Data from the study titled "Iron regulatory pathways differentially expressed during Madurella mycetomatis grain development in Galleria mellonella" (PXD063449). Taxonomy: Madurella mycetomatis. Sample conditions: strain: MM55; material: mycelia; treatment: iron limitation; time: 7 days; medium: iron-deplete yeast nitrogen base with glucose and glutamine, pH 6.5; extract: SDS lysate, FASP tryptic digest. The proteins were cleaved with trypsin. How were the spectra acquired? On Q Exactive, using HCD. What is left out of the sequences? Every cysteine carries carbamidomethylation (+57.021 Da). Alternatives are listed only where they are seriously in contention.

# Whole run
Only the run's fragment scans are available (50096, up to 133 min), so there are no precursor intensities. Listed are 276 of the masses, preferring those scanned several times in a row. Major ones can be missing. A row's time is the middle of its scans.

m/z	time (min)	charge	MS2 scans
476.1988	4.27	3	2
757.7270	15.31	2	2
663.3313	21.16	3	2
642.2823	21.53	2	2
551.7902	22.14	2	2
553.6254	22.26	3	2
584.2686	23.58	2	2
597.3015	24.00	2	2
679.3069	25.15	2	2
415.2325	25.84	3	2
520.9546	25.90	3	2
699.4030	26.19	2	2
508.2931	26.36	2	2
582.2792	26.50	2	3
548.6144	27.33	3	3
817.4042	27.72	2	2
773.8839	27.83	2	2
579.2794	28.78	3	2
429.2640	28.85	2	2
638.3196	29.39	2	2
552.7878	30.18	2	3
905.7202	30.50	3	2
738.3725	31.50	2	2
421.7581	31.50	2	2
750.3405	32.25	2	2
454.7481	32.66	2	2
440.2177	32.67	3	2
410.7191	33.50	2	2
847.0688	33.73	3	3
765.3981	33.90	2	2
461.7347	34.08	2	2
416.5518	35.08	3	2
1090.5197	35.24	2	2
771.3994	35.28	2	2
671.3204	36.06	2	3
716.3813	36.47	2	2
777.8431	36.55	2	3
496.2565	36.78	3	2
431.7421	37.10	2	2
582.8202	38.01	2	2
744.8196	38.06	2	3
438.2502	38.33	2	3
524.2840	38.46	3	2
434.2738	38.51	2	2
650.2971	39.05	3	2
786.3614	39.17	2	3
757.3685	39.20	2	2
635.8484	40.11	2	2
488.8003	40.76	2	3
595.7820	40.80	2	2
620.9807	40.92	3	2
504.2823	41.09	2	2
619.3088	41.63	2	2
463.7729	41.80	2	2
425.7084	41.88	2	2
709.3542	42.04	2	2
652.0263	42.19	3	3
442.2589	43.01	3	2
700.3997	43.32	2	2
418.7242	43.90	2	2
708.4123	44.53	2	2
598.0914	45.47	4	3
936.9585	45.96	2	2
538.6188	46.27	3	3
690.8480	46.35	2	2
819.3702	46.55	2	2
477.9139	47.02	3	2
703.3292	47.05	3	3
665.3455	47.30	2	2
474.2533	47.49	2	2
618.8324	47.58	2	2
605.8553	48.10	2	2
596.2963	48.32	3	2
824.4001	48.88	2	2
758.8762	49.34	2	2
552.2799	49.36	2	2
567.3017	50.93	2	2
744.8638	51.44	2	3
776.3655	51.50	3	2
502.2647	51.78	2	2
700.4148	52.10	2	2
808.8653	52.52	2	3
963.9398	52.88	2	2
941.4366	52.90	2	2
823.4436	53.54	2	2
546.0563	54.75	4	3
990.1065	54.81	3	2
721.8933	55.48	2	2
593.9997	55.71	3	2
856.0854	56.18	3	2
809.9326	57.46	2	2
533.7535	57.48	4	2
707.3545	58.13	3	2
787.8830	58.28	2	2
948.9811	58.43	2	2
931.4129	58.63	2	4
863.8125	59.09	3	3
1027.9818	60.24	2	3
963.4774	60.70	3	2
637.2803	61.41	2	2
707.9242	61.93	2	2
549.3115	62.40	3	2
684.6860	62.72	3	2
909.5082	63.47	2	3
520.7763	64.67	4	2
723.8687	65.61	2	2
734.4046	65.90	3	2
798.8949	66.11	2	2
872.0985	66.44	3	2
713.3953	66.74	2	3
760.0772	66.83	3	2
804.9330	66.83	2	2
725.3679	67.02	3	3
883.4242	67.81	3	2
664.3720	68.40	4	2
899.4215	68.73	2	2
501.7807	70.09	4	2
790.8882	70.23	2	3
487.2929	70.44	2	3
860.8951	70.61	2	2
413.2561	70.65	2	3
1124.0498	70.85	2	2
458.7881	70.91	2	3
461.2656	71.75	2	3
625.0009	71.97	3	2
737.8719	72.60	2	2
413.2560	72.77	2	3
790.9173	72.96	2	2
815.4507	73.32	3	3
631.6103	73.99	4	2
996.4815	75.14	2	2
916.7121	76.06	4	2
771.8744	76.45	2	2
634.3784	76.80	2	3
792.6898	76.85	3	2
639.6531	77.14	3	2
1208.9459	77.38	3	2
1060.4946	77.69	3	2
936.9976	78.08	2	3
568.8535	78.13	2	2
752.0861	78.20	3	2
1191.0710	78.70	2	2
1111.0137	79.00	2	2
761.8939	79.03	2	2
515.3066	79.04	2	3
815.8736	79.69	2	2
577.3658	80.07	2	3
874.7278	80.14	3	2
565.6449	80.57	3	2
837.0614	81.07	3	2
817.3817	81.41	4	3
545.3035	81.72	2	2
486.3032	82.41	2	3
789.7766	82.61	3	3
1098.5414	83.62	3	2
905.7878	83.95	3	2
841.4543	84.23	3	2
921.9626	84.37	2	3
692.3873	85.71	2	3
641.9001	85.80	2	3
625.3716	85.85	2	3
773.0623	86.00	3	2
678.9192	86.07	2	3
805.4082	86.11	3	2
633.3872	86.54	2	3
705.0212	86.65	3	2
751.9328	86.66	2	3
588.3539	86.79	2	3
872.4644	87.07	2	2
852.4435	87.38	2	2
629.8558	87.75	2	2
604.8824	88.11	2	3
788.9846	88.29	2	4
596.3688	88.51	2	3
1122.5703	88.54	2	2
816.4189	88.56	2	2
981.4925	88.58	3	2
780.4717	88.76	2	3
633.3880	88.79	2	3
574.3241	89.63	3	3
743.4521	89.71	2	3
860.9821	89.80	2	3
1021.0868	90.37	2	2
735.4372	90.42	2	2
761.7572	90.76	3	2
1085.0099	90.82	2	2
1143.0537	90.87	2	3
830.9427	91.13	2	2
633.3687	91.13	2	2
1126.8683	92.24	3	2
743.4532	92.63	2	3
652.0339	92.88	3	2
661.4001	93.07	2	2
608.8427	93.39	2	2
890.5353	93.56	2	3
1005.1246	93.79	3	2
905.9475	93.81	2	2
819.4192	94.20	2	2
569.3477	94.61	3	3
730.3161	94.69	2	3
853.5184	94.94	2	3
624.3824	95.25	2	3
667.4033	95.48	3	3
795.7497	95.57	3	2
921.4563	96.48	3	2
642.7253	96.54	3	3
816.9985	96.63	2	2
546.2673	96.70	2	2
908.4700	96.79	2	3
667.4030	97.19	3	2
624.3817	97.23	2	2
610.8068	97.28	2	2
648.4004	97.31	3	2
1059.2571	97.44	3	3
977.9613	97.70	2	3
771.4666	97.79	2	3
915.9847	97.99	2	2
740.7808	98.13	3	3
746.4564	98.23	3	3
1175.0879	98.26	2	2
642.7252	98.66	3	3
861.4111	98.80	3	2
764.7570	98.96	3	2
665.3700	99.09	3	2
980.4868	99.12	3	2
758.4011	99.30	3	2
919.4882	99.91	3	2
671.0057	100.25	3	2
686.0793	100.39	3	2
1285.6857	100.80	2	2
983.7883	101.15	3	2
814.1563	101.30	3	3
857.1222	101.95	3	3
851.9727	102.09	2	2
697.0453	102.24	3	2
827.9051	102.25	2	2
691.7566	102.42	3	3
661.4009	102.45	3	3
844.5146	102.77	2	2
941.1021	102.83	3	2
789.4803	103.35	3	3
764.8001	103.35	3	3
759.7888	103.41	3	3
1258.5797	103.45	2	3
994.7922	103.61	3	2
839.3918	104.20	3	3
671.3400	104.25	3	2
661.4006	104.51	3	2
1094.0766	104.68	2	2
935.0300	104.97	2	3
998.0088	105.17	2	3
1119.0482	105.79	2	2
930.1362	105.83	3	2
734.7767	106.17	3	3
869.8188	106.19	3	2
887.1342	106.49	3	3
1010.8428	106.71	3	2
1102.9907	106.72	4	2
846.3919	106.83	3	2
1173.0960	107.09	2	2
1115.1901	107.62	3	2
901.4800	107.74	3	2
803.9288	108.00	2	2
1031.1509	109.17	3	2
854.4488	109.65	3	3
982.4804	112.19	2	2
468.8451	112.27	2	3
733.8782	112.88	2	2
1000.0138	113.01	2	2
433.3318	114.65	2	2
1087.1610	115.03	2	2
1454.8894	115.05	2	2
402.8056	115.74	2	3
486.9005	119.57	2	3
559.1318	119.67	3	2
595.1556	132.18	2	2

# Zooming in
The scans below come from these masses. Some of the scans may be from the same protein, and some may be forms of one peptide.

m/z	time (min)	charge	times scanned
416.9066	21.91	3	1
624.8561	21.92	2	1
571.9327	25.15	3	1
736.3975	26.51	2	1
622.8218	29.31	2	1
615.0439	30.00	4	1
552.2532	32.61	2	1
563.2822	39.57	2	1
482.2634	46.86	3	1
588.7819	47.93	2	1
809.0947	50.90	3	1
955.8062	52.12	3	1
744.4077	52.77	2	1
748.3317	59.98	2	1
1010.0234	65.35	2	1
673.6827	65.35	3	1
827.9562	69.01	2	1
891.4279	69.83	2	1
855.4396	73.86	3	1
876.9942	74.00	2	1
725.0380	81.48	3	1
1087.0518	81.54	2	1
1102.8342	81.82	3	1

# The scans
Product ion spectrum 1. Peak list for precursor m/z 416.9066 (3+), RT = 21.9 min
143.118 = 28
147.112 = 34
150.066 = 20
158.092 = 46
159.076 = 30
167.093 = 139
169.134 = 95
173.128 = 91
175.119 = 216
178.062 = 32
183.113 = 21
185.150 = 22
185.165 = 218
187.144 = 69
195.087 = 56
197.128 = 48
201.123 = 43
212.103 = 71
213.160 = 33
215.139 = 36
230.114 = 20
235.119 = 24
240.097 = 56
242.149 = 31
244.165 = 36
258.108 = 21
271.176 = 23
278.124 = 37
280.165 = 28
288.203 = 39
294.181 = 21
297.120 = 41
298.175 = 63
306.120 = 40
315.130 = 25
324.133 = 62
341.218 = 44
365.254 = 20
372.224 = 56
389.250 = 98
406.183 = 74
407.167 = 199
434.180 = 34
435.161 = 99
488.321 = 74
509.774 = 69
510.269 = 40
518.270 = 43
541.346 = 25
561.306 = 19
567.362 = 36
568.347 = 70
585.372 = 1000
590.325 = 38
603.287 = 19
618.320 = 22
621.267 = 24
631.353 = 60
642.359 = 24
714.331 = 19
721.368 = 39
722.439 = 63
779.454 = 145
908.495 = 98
Marked peaks:
  585.372 y5
  185.165 a2
  175.119 y1
  779.454 y7
  167.093 internal GH-CO
  908.495 y8
  389.250 y3
  169.134 internal PV-CO
  173.128 internal VT-CO
  488.321 y4
  568.347 y5-NH3
  187.144 internal TL-CO
  509.774 y9-H2O^2
  298.175 internal PVT
  722.439 y6
  324.133 internal EGH
  240.097 internal QE-H2O
  372.224 y3-NH3
  195.087 internal GH
  197.128 internal PV
  158.092 y1-NH3
  341.218 b3
  201.123 internal VT
  297.120 internal QEG-H2O
  306.120 internal EGH-H2O
  510.269 y9-NH3^2
  288.203 y2
  567.362 y5-H2O
  215.139 internal TL
  213.160 b2
  242.149 internal LQ
  280.165 internal PVT-H2O
  315.130 internal QEG
  235.119 internal HP
  271.176 y2-NH3
  183.113 internal VT-H2O
  258.108 internal QE
  230.114 internal QE-CO
Candidate: VLQEGHPVTLR [confident, 99%]
Source protein: Endocytosis protein end4 (MMYC01_200833, A0A175WHP1)

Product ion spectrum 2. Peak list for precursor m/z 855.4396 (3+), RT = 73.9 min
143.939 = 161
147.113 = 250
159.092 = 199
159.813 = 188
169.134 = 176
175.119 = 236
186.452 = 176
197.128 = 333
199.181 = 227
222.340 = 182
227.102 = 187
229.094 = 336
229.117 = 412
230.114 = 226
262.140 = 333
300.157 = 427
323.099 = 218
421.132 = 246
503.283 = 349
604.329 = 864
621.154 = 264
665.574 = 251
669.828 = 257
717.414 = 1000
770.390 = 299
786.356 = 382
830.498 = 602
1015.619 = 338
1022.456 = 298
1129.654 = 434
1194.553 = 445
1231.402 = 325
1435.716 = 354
Marked peaks:
  717.414 y6
  604.329 y5
  830.498 y7
  1129.654 y10
  300.157 internal ALD
  229.117 internal LD
  503.283 y4
  229.094 b2
  262.140 y2
  1022.456 b10
  147.113 y1
  230.114 internal TQ
Candidate: NNQGATDHALDGQIDALILTQLDK [fairly confident, 90%]
Source protein: Endocytosis protein end4 (MMYC01_200833, A0A175WHP1)

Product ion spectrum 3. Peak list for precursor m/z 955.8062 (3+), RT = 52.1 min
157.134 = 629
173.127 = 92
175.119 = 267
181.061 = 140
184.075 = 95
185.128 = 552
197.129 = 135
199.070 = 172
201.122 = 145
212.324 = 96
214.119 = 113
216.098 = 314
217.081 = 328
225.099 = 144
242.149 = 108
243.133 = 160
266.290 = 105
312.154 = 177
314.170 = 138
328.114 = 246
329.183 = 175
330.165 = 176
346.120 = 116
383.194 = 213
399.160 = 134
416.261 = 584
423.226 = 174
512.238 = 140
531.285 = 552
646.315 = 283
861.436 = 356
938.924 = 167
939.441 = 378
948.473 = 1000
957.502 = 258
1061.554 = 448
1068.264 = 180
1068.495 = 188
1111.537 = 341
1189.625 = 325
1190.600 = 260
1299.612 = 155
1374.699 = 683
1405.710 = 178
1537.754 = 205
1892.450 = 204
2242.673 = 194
Marked peaks:
  948.473 y8
  1374.699 y12
  157.134 a2
  416.261 y3
  185.128 b2
  531.285 y4
  1061.554 y9
  861.436 y7
  1111.537 y19^2
  217.081 internal ES
  1189.625 y10
  216.098 internal SQ
  646.315 y5
  175.119 y1
  383.194 b4-H2O
  1537.754 y13
  312.154 internal LES-H2O
  330.165 internal LES
  329.183 internal LSQ
  199.070 internal ES-H2O
  243.133 internal LE
  201.122 internal LS
  512.238 b5-H2O
  314.170 b3
  242.149 internal QI
  173.127 internal LS-CO
Candidate: ALESELSQIQNNYGQQISSKDDQIR with an M+1 precursor [confident, 99%]
Source protein: Endocytosis protein end4 (MMYC01_200833, A0A175WHP1)

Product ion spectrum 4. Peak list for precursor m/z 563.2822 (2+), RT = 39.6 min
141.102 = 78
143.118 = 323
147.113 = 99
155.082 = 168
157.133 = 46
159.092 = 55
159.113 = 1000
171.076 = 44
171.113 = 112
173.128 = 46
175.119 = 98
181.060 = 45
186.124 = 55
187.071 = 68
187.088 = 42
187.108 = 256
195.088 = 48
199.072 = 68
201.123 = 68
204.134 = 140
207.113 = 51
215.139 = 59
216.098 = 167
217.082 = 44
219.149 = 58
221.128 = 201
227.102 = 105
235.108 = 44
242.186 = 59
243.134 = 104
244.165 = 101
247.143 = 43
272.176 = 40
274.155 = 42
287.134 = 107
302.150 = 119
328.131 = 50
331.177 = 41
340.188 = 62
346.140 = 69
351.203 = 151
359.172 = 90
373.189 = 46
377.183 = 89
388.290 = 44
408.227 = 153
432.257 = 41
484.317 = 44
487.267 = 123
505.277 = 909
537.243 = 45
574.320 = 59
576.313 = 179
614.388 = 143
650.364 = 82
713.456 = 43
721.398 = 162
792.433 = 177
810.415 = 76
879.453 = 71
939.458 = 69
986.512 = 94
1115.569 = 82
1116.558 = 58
Marked peaks:
  159.113 a2
  505.277 y5
  187.108 b2
  576.313 y6
  155.082 internal PG
  408.227 y4
  351.203 y3
  204.134 y2
  302.150 internal PGF
  147.113 y1
  359.172 internal PGFG
  810.415 y8
  939.458 y9
  199.072 internal ES-H2O
  186.124 y2-H2O
  207.113 internal SF-CO
  373.189 internal FAPG
  217.082 internal ES
  235.108 internal SF
Candidate: SVESFAPGFGK [confident, 99%]
Source protein: Endocytosis protein end4 (MMYC01_200833, A0A175WHP1)
Likely interfering peptide: GISQAIEGHAAAFGTVR (3+), giving b2 171.113, y1 175.119, y4 432.257, y6 650.364, y7 721.398, y8 792.433, y10 986.512

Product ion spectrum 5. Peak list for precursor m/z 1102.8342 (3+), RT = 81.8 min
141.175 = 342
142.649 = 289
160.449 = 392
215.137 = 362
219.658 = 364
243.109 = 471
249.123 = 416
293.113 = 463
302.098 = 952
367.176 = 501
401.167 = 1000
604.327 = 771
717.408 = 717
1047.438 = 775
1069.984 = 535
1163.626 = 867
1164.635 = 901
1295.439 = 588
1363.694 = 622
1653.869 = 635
Marked peaks:
  401.167 b4
  302.098 internal DDA
  1164.635 y10 iso1
  1163.626 y10
  604.327 y5
  717.408 y6
  243.109 internal AGN
Candidate: VDDAMYELDSTMQAGNQN[+0.9840]ASPSYVLSQIEK with an M+1 precursor [doubtful, 25%]; or VDDAMYELDSTMQAGN[+0.9840]QNASPSYVLSQIEK with an M+1 precursor [doubtful, 20%]; or VDDAMYELDSTMQAGNQ[+0.9840]NASPSYVLSQIEK with an M+1 precursor [doubtful, 5%]; or VDDAMYELDSTMQ[+0.9840]AGNQNASPSYVLSQIEK with an M+1 precursor [doubtful, 5%]; or something unlisted [tentative, 45%]
Source protein: Endocytosis protein end4 (MMYC01_200833, A0A175WHP1), if the peptide is right

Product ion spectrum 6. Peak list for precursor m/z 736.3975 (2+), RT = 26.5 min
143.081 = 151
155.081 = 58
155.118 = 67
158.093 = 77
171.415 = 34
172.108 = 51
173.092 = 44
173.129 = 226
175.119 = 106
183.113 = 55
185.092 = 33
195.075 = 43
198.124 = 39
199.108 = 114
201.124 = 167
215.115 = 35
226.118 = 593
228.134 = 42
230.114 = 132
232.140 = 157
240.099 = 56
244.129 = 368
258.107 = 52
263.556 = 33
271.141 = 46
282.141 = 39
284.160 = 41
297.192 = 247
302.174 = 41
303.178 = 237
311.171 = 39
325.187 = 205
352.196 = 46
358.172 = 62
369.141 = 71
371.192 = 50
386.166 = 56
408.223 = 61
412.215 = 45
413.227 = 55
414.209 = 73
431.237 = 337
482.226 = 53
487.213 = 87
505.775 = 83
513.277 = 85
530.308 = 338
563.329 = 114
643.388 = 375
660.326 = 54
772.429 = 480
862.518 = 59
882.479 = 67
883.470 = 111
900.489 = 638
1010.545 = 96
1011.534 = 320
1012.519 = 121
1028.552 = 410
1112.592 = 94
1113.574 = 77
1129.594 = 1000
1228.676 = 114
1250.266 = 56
Marked peaks:
  1129.594 y10
  900.489 y8
  226.118 b3-H2O
  772.429 y7
  1028.552 y9
  643.388 y6
  244.129 b3
  530.308 y5
  431.237 y4
  303.178 y3
  173.129 internal TV-CO
  325.187 b4-H2O
  201.124 internal TV
  232.140 y2
  143.081 b2
  230.114 internal TQ
  883.470 y8-NH3
  175.119 y1
  1010.545 y9-H2O
  487.213 internal TQQE
  513.277 y5-NH3
  505.775 y9-H2O^2
  158.093 y1-NH3
  414.209 y4-NH3
  882.479 y8-H2O
  358.172 internal TQQ
  155.081 internal AT-H2O
  240.099 internal QE-H2O
  386.166 internal QQE
  183.113 internal TV-H2O
  413.227 y4-H2O
  258.107 internal QE
  371.192 internal QEI
  173.092 internal AT
  228.134 internal VQ
  215.115 y2-NH3
Candidate: AATVTQQEIVQAGR [confident, 99%]
Source protein: Endocytosis protein end4 (MMYC01_200833, A0A175WHP1)

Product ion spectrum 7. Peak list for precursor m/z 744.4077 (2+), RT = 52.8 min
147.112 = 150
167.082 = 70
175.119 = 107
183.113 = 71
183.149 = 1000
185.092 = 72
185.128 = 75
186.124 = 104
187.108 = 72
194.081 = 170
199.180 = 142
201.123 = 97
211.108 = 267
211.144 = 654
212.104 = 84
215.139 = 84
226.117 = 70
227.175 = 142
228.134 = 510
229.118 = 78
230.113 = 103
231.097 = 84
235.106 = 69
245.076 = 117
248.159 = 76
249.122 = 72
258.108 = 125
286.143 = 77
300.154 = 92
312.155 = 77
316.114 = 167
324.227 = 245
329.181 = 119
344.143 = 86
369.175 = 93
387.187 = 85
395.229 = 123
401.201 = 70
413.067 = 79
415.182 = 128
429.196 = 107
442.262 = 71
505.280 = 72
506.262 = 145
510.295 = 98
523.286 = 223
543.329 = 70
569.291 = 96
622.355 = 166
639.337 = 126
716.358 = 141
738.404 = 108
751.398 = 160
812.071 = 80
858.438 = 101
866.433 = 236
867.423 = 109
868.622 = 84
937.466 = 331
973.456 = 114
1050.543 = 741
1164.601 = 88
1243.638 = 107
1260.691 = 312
Marked peaks:
  1050.543 y9
  228.134 b2
  937.466 y8
  1260.691 y11
  211.108 b2-NH3
  324.227 internal PIL
  523.286 y4
  316.114 internal ADE
  622.355 y5
  751.398 y6
  147.112 y1
  506.262 y4-NH3
  415.182 internal ADEV
  639.337 internal PILADE
  395.229 y3
  329.181 internal VQT
  429.196 internal LADE
  510.295 internal PILAD
  300.154 internal LAD
  344.143 internal DEV
  505.280 y4-H2O
Candidate: VQPILADEVQTFK [confident, 99%]
Source protein: Endocytosis protein end4 (MMYC01_200833, A0A175WHP1)
Likely interfering peptide: VSTEVDAAFSFSTK (2+), giving b2 187.108, y2 248.159, y5 569.291, y6 716.358, y8 858.438, y9 973.456

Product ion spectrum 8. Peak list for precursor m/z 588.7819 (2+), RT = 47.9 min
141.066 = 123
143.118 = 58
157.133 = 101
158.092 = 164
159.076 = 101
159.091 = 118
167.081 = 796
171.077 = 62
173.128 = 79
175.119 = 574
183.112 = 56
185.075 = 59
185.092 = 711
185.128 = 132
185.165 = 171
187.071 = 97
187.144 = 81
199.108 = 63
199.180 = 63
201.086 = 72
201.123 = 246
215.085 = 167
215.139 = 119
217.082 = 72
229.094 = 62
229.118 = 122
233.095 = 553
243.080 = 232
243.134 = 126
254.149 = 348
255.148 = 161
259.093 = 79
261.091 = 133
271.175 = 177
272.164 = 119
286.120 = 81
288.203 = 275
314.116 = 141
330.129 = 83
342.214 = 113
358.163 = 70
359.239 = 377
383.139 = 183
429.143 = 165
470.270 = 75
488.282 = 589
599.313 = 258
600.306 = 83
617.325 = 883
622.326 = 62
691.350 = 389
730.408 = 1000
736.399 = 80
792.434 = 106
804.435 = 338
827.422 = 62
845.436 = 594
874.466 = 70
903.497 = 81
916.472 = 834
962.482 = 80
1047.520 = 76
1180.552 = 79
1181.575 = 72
Marked peaks:
  730.408 y6
  617.325 y5
  916.472 y8
  845.436 y7
  488.282 y4
  175.119 y1
  233.095 a2
  359.239 y3
  288.203 y2
  599.313 y5-H2O
  201.123 internal DL-CO
  243.080 b2-H2O
  271.175 y2-NH3
  429.143 b4-H2O
  158.092 y1-NH3
  314.116 b3-H2O
  261.091 b2
  185.128 internal AL
  243.134 internal LE
  229.118 internal DL
  215.139 internal LE-CO
  342.214 y3-NH3
  159.076 internal AD-CO
  157.133 internal AL-CO
  187.071 internal AD
  330.129 internal EEA
  259.093 internal EE
  1047.520 y9
  470.270 y4-H2O
  201.086 internal EA
  358.163 internal DLE
  827.422 y7-H2O
Candidate: EMADLEEALR [confident, 99%]
Source protein: Endocytosis protein end4 (MMYC01_200833, A0A175WHP1)

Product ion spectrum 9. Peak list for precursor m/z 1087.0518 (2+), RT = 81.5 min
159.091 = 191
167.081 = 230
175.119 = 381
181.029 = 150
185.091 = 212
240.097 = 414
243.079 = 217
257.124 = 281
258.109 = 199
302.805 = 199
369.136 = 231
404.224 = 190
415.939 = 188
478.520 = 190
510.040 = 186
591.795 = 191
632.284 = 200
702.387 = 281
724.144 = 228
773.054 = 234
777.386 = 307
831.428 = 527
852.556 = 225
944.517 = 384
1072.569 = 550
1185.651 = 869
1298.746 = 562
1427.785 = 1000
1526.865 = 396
Marked peaks:
  1427.785 y13
  1185.651 y11
  1298.746 y12
  1072.569 y10
  831.428 y8
  240.097 internal EQ-H2O
  1526.865 y14
  944.517 y9
  175.119 y1
  257.124 internal QQ
  702.387 y7
  243.079 b2-H2O
  258.109 internal EQ
  404.224 y4
Candidate: EMEQQVEILQLENALSAAR with an M+1 precursor [confident, 99%]
Source protein: Endocytosis protein end4 (MMYC01_200833, A0A175WHP1)

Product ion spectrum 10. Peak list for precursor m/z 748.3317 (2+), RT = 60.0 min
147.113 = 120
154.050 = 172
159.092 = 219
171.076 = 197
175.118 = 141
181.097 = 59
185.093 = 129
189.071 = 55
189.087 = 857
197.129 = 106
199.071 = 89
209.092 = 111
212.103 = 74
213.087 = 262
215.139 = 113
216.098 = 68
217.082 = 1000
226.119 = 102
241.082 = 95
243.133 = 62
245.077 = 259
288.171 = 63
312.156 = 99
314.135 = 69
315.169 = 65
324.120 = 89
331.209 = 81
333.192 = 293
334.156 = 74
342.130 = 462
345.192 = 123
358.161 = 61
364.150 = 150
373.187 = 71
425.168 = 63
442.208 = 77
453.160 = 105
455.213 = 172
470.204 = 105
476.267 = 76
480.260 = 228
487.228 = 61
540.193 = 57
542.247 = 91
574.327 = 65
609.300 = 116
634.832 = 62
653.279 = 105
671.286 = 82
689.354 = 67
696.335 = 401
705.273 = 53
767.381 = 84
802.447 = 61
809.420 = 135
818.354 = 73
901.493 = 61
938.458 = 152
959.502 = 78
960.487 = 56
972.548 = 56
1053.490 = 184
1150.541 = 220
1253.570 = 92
Marked peaks:
  217.082 b2
  189.087 a2
  342.130 internal EPD
  696.335 y5
  333.192 y2
  213.087 internal PD
  245.077 internal DE
  480.260 y3
  1150.541 y9
  159.092 imm(W)
  1053.490 y8
  455.213 internal PDEI
  938.458 y7
  364.150 internal SEF
  809.420 y6
  185.093 internal PD-CO
  147.113 y1
  609.300 y4
  215.139 internal EI-CO
  542.247 internal PDEIS
  324.120 internal EPD-H2O
  199.071 b2-H2O
  671.286 internal PDEISE
  334.156 internal FW
  425.168 b4-H2O
  243.133 internal EI
  358.161 internal DEI
  540.193 b5-H2O
Candidate: SEEPDEISEFWK [confident, 99%]
Source protein: Endocytosis protein end4 (MMYC01_200833, A0A175WHP1)
Likely interfering peptide: KDSLWQSEDLAAVIDKDVGR (3+), giving y1 175.118, y3 331.209, y5 574.327, y6 689.354, y7 802.447, y9 972.548

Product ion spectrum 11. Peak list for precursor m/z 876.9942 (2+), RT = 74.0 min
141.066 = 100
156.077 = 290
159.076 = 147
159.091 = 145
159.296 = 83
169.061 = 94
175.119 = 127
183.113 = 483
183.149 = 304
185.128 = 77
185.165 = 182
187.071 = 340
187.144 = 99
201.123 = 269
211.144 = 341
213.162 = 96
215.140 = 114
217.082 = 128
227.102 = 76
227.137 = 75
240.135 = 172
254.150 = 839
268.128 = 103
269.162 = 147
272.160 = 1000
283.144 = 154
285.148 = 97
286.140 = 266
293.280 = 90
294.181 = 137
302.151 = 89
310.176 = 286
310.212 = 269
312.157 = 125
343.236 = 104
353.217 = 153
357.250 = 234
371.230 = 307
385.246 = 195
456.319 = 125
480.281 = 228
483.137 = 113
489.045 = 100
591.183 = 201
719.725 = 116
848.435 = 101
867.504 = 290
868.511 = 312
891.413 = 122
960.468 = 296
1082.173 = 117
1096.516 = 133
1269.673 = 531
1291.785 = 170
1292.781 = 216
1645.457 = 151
Marked peaks:
  272.160 b3
  254.150 b3-H2O
  1269.673 y11
  183.113 b2-H2O
  371.230 internal SALV
  960.468 y8
  310.176 y2
  310.212 internal LVP
  201.123 b2
  357.250 a4
  480.281 y4
  385.246 b4
Candidate: ISALVPLVTESYGIYK [fairly confident, 90%]
Source protein: Endocytosis protein end4 (MMYC01_200833, A0A175WHP1)

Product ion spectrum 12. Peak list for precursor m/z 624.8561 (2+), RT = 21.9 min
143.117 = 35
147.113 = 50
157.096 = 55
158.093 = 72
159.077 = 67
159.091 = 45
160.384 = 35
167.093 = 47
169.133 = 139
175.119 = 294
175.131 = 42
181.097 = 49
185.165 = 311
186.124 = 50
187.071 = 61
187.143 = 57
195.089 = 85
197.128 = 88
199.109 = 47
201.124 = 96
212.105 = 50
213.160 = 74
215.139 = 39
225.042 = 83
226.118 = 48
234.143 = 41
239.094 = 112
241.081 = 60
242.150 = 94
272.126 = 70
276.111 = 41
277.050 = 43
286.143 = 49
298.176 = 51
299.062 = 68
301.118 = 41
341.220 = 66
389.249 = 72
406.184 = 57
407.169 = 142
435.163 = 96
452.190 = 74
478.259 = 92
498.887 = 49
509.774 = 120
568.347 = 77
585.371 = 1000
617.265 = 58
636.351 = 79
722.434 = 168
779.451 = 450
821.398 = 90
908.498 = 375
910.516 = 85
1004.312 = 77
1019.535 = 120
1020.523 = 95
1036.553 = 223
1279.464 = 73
The same neutral mass as scan 1, in a different charge state and at about the same time. Recurring here: that scan's b2, b3, y1, y3, y5, y6, y7 and y8.
Marked peaks:
  585.371 y5
  779.451 y7
  908.498 y8
  185.165 a2
  175.119 y1
  1036.553 y9
  722.434 y6
  169.133 internal PV-CO
  509.774 y9-H2O^2
  1019.535 y9-NH3
  201.124 internal VT
  242.150 internal LQ
  197.128 internal PV
  195.089 internal GH
  568.347 y5-NH3
  452.190 internal QEGH
  213.160 b2
  389.249 y3
  158.093 y1-NH3
  159.077 internal EG-CO
  341.220 b3
  187.071 internal EG
  187.143 internal TL-CO
  298.176 internal PVT
  167.093 internal GH-CO
  215.139 internal TL
Candidate: VLQEGHPVTLR [confident, 99%]
Source protein: Endocytosis protein end4 (MMYC01_200833, A0A175WHP1)

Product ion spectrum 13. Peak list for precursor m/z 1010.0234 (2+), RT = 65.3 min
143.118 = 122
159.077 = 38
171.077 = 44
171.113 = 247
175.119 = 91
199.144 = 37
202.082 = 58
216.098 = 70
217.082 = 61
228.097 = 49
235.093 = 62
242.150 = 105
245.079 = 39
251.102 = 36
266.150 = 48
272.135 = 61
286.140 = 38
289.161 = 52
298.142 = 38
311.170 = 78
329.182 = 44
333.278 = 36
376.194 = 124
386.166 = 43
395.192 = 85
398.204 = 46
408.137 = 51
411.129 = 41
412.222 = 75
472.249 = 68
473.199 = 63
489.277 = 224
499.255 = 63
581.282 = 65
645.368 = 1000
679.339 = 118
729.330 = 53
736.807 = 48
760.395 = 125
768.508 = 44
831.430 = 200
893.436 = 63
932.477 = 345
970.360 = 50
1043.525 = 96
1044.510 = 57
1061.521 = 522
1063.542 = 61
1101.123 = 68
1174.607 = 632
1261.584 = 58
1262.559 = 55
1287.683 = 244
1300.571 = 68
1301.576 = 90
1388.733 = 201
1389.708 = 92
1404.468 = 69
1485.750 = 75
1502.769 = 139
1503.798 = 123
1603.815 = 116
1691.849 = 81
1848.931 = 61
Marked peaks:
  645.368 y6
  1174.607 y11
  1061.521 y10
  932.477 y9
  171.113 b2
  1287.683 y12
  489.277 y4
  1388.733 y13
  831.430 y8
  1502.769 y14
  760.395 y7
  376.194 y3
  143.118 a2
  1603.815 y15
  242.150 b3
  1043.525 y10-H2O
  175.119 y1
  311.170 b4-H2O
  1485.750 y14-NH3
  216.098 internal TN
  472.249 y4-NH3
  499.255 b6-H2O
  272.135 y2-NH3
  1848.931 y18
  202.082 internal SN
  289.161 y2
  398.204 b5-H2O
  329.182 b4
  159.077 internal AS
Candidate: AVASSTNTLIETADGVLSNR [confident, 99%]
Source protein: Endocytosis protein end4 (MMYC01_200833, A0A175WHP1)

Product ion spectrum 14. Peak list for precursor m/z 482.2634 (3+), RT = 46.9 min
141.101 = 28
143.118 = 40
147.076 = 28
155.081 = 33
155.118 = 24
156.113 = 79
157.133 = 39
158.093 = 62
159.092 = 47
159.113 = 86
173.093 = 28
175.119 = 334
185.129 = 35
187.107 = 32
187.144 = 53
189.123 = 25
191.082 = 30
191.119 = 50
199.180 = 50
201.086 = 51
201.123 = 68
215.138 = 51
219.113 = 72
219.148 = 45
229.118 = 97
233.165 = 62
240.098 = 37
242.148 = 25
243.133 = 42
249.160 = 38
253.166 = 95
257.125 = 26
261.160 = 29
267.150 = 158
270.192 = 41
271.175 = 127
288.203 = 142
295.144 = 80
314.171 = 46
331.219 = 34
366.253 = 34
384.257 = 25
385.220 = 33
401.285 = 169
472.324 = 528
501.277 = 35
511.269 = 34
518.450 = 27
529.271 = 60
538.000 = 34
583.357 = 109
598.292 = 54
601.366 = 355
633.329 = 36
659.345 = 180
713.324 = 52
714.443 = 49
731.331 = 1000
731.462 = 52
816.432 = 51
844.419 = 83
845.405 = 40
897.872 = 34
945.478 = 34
Marked peaks:
  731.331 b7
  472.324 y4
  601.366 y5
  175.119 y1
  401.285 y3
  288.203 y2
  271.175 y2-NH3
  583.357 y5-H2O
  229.118 internal DL
  253.166 b2-NH3
  844.419 b8
  201.123 internal DL-CO
  158.093 y1-NH3
  529.271 b5
  598.292 b6-H2O
  713.324 b7-H2O
  201.086 internal EA
  215.138 internal LE-CO
  714.443 y6
  314.171 internal LEA
  243.133 internal LE
  270.192 b2
  157.133 internal AL-CO
  501.277 a5
  185.129 internal AL
  385.220 b3
  173.093 internal EA-CO
  384.257 y3-NH3
Candidate: LRDGSSDLEALLR [confident, 99%]
Source protein: Endocytosis protein end4 (MMYC01_200833, A0A175WHP1)

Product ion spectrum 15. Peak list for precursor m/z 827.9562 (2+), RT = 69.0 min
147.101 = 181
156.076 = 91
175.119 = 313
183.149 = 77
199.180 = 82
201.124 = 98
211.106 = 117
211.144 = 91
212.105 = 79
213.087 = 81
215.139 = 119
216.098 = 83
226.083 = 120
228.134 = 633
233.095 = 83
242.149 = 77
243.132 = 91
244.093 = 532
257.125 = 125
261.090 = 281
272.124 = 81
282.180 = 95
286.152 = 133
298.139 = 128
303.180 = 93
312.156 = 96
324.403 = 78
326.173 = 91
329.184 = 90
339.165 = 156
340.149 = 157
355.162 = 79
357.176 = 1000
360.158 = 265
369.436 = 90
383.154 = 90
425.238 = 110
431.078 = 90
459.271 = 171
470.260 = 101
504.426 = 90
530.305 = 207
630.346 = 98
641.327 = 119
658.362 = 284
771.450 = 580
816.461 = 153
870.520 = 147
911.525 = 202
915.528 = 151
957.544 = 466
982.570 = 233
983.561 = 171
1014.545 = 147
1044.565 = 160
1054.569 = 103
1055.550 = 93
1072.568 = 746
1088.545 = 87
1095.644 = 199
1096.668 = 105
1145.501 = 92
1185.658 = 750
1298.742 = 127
Marked peaks:
  357.176 b3
  1185.658 y11
  1072.568 y10
  228.134 b2
  771.450 y7
  244.093 internal NE
  957.544 y9
  175.119 y1
  658.362 y6
  530.305 y5
  459.271 y4
  340.149 b3-NH3
  339.165 b3-H2O
  870.520 y8
  286.152 y2-NH3
  1298.742 y12
  257.125 internal QAG
  226.083 internal NE-H2O
  215.139 internal EI-CO
  211.106 b2-NH3
  1054.569 y10-H2O
  470.260 b4
  303.180 y2
  1055.550 y10-NH3
  243.132 internal EI
  329.184 a3
  216.098 internal NE-CO
  242.149 internal LQ
Candidate: INEIIDSVLQAGVQR [confident, 99%]
Source protein: Endocytosis protein end4 (MMYC01_200833, A0A175WHP1)

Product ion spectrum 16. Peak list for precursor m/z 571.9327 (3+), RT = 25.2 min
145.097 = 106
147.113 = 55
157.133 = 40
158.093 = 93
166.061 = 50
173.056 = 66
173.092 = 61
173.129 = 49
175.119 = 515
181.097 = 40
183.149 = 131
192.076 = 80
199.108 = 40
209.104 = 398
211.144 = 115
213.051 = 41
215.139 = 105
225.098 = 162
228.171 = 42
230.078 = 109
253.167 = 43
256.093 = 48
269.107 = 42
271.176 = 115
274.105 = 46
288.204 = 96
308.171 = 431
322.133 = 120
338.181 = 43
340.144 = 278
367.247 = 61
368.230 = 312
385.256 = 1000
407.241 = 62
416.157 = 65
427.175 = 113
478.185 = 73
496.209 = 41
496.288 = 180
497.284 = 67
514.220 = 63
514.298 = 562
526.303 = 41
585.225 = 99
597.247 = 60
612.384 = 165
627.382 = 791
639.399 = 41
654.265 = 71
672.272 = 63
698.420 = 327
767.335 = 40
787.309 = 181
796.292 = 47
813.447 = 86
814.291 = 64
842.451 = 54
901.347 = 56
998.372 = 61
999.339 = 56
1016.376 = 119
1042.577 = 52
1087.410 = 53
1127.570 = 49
Marked peaks:
  385.256 y3
  627.382 y5
  514.298 y4
  175.119 y1
  698.420 y6
  368.230 y3-NH3
  340.144 b3
  787.309 b8
  496.288 y4-H2O
  225.098 internal HS
  183.149 internal PL-CO
  322.133 b3-H2O
  1016.376 b10
  271.176 y2-NH3
  211.144 internal PL
  427.175 b4
  230.078 internal DN
  288.204 y2
  158.093 y1-NH3
  813.447 y7
  654.265 b7-H2O
  173.056 internal GD
  672.272 b7
  367.247 y3-H2O
  998.372 b10-H2O
  597.247 b6-H2O
  901.347 b9
  999.339 b10-NH3
  1087.410 b11
  256.093 internal TGD-H2O
  274.105 internal TGD
  269.107 internal MH
Candidate: AMHSSTGDNDALEPLR [confident, 98%]
Source protein: Endocytosis protein end4 (MMYC01_200833, A0A175WHP1)

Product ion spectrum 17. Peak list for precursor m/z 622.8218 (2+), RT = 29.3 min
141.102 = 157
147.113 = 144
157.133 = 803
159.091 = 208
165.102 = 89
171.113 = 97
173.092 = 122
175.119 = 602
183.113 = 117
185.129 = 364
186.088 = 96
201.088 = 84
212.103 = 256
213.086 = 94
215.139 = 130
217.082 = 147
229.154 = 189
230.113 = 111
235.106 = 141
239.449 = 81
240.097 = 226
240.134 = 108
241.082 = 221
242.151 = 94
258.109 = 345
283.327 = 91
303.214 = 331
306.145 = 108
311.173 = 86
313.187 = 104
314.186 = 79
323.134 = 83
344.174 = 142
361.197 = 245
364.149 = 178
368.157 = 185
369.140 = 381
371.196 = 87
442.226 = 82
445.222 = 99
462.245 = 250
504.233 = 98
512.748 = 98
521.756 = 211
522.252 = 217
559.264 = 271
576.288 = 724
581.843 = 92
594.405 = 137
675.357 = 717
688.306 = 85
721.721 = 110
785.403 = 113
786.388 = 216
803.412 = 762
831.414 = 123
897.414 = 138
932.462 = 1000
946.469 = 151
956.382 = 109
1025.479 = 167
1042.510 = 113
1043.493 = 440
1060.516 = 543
Marked peaks:
  932.462 y7
  157.133 a2
  803.412 y6
  576.288 y4
  675.357 y5
  175.119 y1
  1060.516 y8
  1043.493 y8-NH3
  185.129 b2
  258.109 internal QE
  559.264 y4-NH3
  462.245 y3
  361.197 y2
  240.097 internal QE-H2O
  522.252 y8-NH3^2
  786.388 y6-NH3
  521.756 y8-H2O^2
  159.091 imm(W)
  344.174 y2-NH3
  785.403 y6-H2O
  1042.510 y8-H2O
  230.113 internal QE-CO
  313.187 b3
  445.222 y3-NH3
  242.151 internal LQ
  442.226 b4
Candidate: ALQEQVNTWR [confident, 99%]
Source protein: Endocytosis protein end4 (MMYC01_200833, A0A175WHP1)

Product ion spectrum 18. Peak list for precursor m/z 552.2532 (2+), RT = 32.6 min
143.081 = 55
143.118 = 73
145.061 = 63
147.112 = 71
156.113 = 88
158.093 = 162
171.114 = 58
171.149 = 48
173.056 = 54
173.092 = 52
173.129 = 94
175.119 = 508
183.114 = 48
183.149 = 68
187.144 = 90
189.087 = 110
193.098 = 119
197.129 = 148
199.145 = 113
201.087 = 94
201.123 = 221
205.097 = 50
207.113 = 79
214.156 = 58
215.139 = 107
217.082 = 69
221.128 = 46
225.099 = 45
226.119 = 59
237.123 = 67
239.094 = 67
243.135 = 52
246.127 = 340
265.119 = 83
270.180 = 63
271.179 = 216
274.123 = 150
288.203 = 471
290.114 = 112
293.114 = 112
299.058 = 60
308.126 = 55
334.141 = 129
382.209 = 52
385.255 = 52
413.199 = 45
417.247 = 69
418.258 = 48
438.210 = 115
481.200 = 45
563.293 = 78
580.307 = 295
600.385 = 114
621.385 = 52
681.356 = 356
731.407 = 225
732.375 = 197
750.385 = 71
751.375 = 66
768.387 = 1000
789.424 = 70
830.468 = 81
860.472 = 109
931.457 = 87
Marked peaks:
  768.387 y6
  175.119 y1
  288.203 y2
  681.356 y5
  580.307 y4
  271.179 y2-NH3
  158.093 y1-NH3
  293.114 internal YE
  189.087 internal ST
  215.139 internal EL-CO
  931.457 y7
  265.119 internal TY
  750.385 y6-H2O
  417.247 y3
  237.123 internal TY-CO
  145.061 a2
  308.126 a3
  173.056 b2
  243.135 internal EL
Candidate: DGYSTYELR [confident, 99%]
Source protein: Endocytosis protein end4 (MMYC01_200833, A0A175WHP1)

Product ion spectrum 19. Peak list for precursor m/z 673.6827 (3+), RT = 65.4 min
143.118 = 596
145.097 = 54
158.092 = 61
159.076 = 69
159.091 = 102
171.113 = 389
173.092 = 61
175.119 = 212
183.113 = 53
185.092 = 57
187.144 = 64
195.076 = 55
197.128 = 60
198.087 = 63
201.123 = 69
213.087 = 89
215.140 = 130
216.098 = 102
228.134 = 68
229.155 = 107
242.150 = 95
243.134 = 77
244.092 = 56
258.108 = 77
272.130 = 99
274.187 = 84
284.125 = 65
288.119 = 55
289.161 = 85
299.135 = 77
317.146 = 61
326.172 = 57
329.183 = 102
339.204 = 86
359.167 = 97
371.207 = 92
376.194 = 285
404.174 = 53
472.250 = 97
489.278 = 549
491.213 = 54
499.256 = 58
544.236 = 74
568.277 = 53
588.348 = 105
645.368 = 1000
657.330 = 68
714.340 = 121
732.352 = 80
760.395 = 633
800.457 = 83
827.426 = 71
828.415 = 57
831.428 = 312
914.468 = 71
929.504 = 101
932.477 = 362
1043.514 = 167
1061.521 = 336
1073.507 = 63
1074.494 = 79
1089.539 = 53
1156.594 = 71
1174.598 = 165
The same neutral mass as scan 13, in a different charge state and at about the same time. Shared peaks include scan 13's y3, y4, y6, y7, y8, y9, y10 and y11.
Marked peaks:
  645.368 y6
  760.395 y7
  143.118 a2
  489.278 y4
  171.113 b2
  932.477 y9
  1061.521 y10
  831.428 y8
  376.194 y3
  175.119 y1
  1043.514 y10-H2O
  1174.598 y11
  215.140 internal TL
  714.340 b8-H2O
  588.348 y5
  329.183 b4
  216.098 internal TN
  359.167 y3-NH3
  472.250 y4-NH3
  242.150 b3
  289.161 y2
  732.352 b8
  243.134 internal IE
  299.135 internal TNT-H2O
  914.468 y9-H2O
  1156.594 y11-H2O
  827.426 b9-H2O
  159.076 internal AS
  201.123 internal LS
  187.144 internal TL-CO
  198.087 internal TN-H2O
  158.092 y1-NH3
  173.092 internal TA
  317.146 internal TNT
  197.128 internal TL-H2O
  499.256 b6-H2O
  828.415 b9-NH3
  244.092 internal ADG
  288.119 internal TAD
  145.097 internal TA-CO
  183.113 internal LS-H2O
Candidate: AVASSTNTLIETADGVLSNR [confident, 99%]
Source protein: Endocytosis protein end4 (MMYC01_200833, A0A175WHP1)

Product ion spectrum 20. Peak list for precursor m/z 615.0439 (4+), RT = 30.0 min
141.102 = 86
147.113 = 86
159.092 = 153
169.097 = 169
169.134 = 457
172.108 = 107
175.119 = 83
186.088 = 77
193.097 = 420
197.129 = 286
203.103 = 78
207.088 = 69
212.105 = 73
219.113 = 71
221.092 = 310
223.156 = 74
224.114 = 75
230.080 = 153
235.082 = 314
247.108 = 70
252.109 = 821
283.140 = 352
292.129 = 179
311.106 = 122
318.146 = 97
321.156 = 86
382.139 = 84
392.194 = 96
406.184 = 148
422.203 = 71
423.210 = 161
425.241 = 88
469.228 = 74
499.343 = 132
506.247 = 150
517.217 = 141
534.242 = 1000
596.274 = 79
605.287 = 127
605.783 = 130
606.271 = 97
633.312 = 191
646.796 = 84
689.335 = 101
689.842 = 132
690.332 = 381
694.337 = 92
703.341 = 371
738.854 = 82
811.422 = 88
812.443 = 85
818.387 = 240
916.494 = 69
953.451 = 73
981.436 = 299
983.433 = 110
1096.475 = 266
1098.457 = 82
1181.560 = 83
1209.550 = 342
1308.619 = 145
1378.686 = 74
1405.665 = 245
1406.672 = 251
Marked peaks:
  534.242 y5
  1209.550 b11
  1096.475 b10
  633.312 y6
  406.184 y3
  517.217 y5-NH3
  605.783 b11^2 iso1
  605.287 b11^2
  1181.560 a11
  175.119 y1
  596.274 b11-H2O^2
  953.451 b18-H2O^2
Candidate: AGFM[+15.9949]SKSQENLEQ[+0.9840]ASKAVGAACR [tentative, 40%]; or AGFM[+15.9949]SKSQENLEQASKAVGAACR with an M+1 precursor [doubtful, 25%]; or something unlisted [doubtful, 35%]
Source protein: Endocytosis protein end4 (MMYC01_200833, A0A175WHP1), if the peptide is right

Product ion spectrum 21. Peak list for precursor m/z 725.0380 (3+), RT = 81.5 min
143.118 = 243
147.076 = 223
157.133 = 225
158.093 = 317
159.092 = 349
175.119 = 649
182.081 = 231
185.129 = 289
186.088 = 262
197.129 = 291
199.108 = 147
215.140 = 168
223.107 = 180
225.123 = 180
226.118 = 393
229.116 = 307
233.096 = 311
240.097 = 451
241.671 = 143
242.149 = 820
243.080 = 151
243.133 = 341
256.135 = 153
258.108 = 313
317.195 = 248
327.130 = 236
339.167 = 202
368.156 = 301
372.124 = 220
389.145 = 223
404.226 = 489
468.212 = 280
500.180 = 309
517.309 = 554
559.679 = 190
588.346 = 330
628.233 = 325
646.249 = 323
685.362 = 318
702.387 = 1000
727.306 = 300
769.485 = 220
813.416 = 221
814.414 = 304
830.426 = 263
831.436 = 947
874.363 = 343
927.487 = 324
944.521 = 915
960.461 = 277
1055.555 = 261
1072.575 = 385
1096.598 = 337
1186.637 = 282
Marked peaks:
  702.387 y7
  831.436 y8
  944.521 y9
  242.149 internal LQ
  175.119 y1
  517.309 y5
  404.226 y4
  240.097 internal EQ-H2O
  1072.575 y10
  874.363 b7
  243.133 internal EI
  588.346 y6
  628.233 b5-H2O
  927.487 y9-NH3
  646.249 b5
  685.362 y7-NH3
  158.093 y1-NH3
  258.108 internal EQ
  233.096 a2
  500.180 b4-H2O
  814.414 y8-NH3
  727.306 b6-H2O
  185.129 internal AL
  186.088 internal NA
  1055.555 y10-NH3
  317.195 y3
  157.133 internal AL-CO
  813.416 y8-H2O
  372.124 b3-H2O
  225.123 internal EI-H2O
  215.140 internal EI-CO
  243.080 b2-H2O
Candidate: EMEQQVEILQLENALSAAR with an M+1 precursor [confident, 99%]
Source protein: Endocytosis protein end4 (MMYC01_200833, A0A175WHP1)

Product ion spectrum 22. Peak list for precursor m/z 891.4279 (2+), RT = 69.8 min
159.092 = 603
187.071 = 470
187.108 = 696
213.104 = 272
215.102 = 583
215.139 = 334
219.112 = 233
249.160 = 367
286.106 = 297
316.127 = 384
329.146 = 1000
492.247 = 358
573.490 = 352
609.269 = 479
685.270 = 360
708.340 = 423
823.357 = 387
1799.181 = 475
Marked peaks:
  329.146 b3
  187.108 a2
  215.102 b2
  609.269 y5
  187.071 internal AD
  708.340 y6
  823.357 y7
  219.112 internal FA
Candidate: DVNVFAGAIADVCSNTK with an M+1 precursor [leaning, 80%]; or something unlisted [doubtful, 20%]
Source protein: Endocytosis protein end4 (MMYC01_200833, A0A175WHP1), if the peptide is right

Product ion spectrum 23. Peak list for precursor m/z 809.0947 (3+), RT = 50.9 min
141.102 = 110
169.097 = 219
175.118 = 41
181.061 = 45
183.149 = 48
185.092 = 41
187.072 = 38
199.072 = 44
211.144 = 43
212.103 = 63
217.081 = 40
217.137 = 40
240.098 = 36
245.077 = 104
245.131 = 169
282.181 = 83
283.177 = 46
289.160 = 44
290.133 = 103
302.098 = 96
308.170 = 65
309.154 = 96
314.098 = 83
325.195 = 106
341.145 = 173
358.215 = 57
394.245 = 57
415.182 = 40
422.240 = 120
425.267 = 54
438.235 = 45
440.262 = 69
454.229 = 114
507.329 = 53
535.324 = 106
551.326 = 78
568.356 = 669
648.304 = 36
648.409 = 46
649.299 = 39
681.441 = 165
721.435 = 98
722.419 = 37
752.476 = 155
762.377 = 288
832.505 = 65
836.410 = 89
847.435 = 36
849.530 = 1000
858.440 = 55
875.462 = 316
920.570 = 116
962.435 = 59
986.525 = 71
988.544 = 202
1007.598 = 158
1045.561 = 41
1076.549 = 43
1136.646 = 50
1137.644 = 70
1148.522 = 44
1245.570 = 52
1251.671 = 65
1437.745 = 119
Marked peaks:
  849.530 y8
  568.356 y5
  875.462 b8
  762.377 b7
  169.097 internal AP
  988.544 b9
  341.145 internal PQD
  681.441 y6
  1007.598 y10
  752.476 y7
  422.240 internal PPNL
  1437.745 y14
  920.570 y9
  454.229 b4
  141.102 internal AP-CO
  325.195 internal PAR
  535.324 internal PPNLL
  245.077 internal ED
  309.154 internal PPN
  302.098 internal GED
  282.181 internal PAL
  551.326 y5-NH3
  986.525 y19^2
  1137.644 y11 iso1
  832.505 y8-NH3
  1251.671 y12
  212.103 internal PN
  858.440 b8-NH3
  425.267 y8^2
  1136.646 y11
  183.149 a2
  199.072 internal ES-H2O
  211.144 b2
  1045.561 b10
  217.081 internal ES
  415.182 internal LGED
  187.072 internal GE
Candidate: LPQDPPNLLGEDESAPALPARPK [confident, 99%]
Source protein: Endocytosis protein end4 (MMYC01_200833, A0A175WHP1)

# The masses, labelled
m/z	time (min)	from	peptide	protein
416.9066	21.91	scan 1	VLQEGHPVTLR	Endocytosis protein end4 (A0A175WHP1)
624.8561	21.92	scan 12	VLQEGHPVTLR	Endocytosis protein end4 (A0A175WHP1)
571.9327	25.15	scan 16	AMHSSTGDNDALEPLR	Endocytosis protein end4 (A0A175WHP1)
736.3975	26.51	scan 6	AATVTQQEIVQAGR	Endocytosis protein end4 (A0A175WHP1)
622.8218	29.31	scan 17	ALQEQVNTWR	Endocytosis protein end4 (A0A175WHP1)
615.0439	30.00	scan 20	AGFM[+15.9949]SKSQENLEQ[+0.9840]ASKAVGAACR (only a guess)	Endocytosis protein end4 (A0A175WHP1), if the peptide is right
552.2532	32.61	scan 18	DGYSTYELR	Endocytosis protein end4 (A0A175WHP1)
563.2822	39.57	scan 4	SVESFAPGFGK	Endocytosis protein end4 (A0A175WHP1)
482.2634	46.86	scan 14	LRDGSSDLEALLR	Endocytosis protein end4 (A0A175WHP1)
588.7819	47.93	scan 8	EMADLEEALR	Endocytosis protein end4 (A0A175WHP1)
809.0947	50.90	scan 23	LPQDPPNLLGEDESAPALPARPK	Endocytosis protein end4 (A0A175WHP1)
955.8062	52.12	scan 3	ALESELSQIQNNYGQQISSKDDQIR with an M+1 precursor	Endocytosis protein end4 (A0A175WHP1)
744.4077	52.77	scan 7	VQPILADEVQTFK	Endocytosis protein end4 (A0A175WHP1)
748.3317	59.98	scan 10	SEEPDEISEFWK	Endocytosis protein end4 (A0A175WHP1)
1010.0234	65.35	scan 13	AVASSTNTLIETADGVLSNR	Endocytosis protein end4 (A0A175WHP1)
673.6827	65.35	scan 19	AVASSTNTLIETADGVLSNR	Endocytosis protein end4 (A0A175WHP1)
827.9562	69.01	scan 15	INEIIDSVLQAGVQR	Endocytosis protein end4 (A0A175WHP1)
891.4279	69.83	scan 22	DVNVFAGAIADVCSNTK with an M+1 precursor (uncertain)	Endocytosis protein end4 (A0A175WHP1), if the peptide is right
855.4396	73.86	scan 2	NNQGATDHALDGQIDALILTQLDK	Endocytosis protein end4 (A0A175WHP1)
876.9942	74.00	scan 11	ISALVPLVTESYGIYK	Endocytosis protein end4 (A0A175WHP1)
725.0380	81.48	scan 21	EMEQQVEILQLENALSAAR with an M+1 precursor	Endocytosis protein end4 (A0A175WHP1)
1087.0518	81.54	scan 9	EMEQQVEILQLENALSAAR with an M+1 precursor	Endocytosis protein end4 (A0A175WHP1)
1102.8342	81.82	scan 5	VDDAMYELDSTMQAGNQN[+0.9840]ASPSYVLSQIEK with an M+1 precursor (only a guess)	Endocytosis protein end4 (A0A175WHP1), if the peptide is right

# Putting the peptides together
- Scans 1, 2, 3, 4, 6, 7, 8, 9, 10, 11, 12, 13, 14, 15, 16, 17, 18, 19, 21 and 23: 17 peptides of Endocytosis protein end4 (MMYC01_200833, A0A175WHP1). These scans cover residues 58-70, 78-88, 192-207, 215-230, 262-284, 299-310, 410-444, 559-568, 581-593, 618-656, 799-809, 847-855, 877-890, 915-934 and 1018-1036 of its 1050 residues. Scans 5, 20 and 22 may belong here too.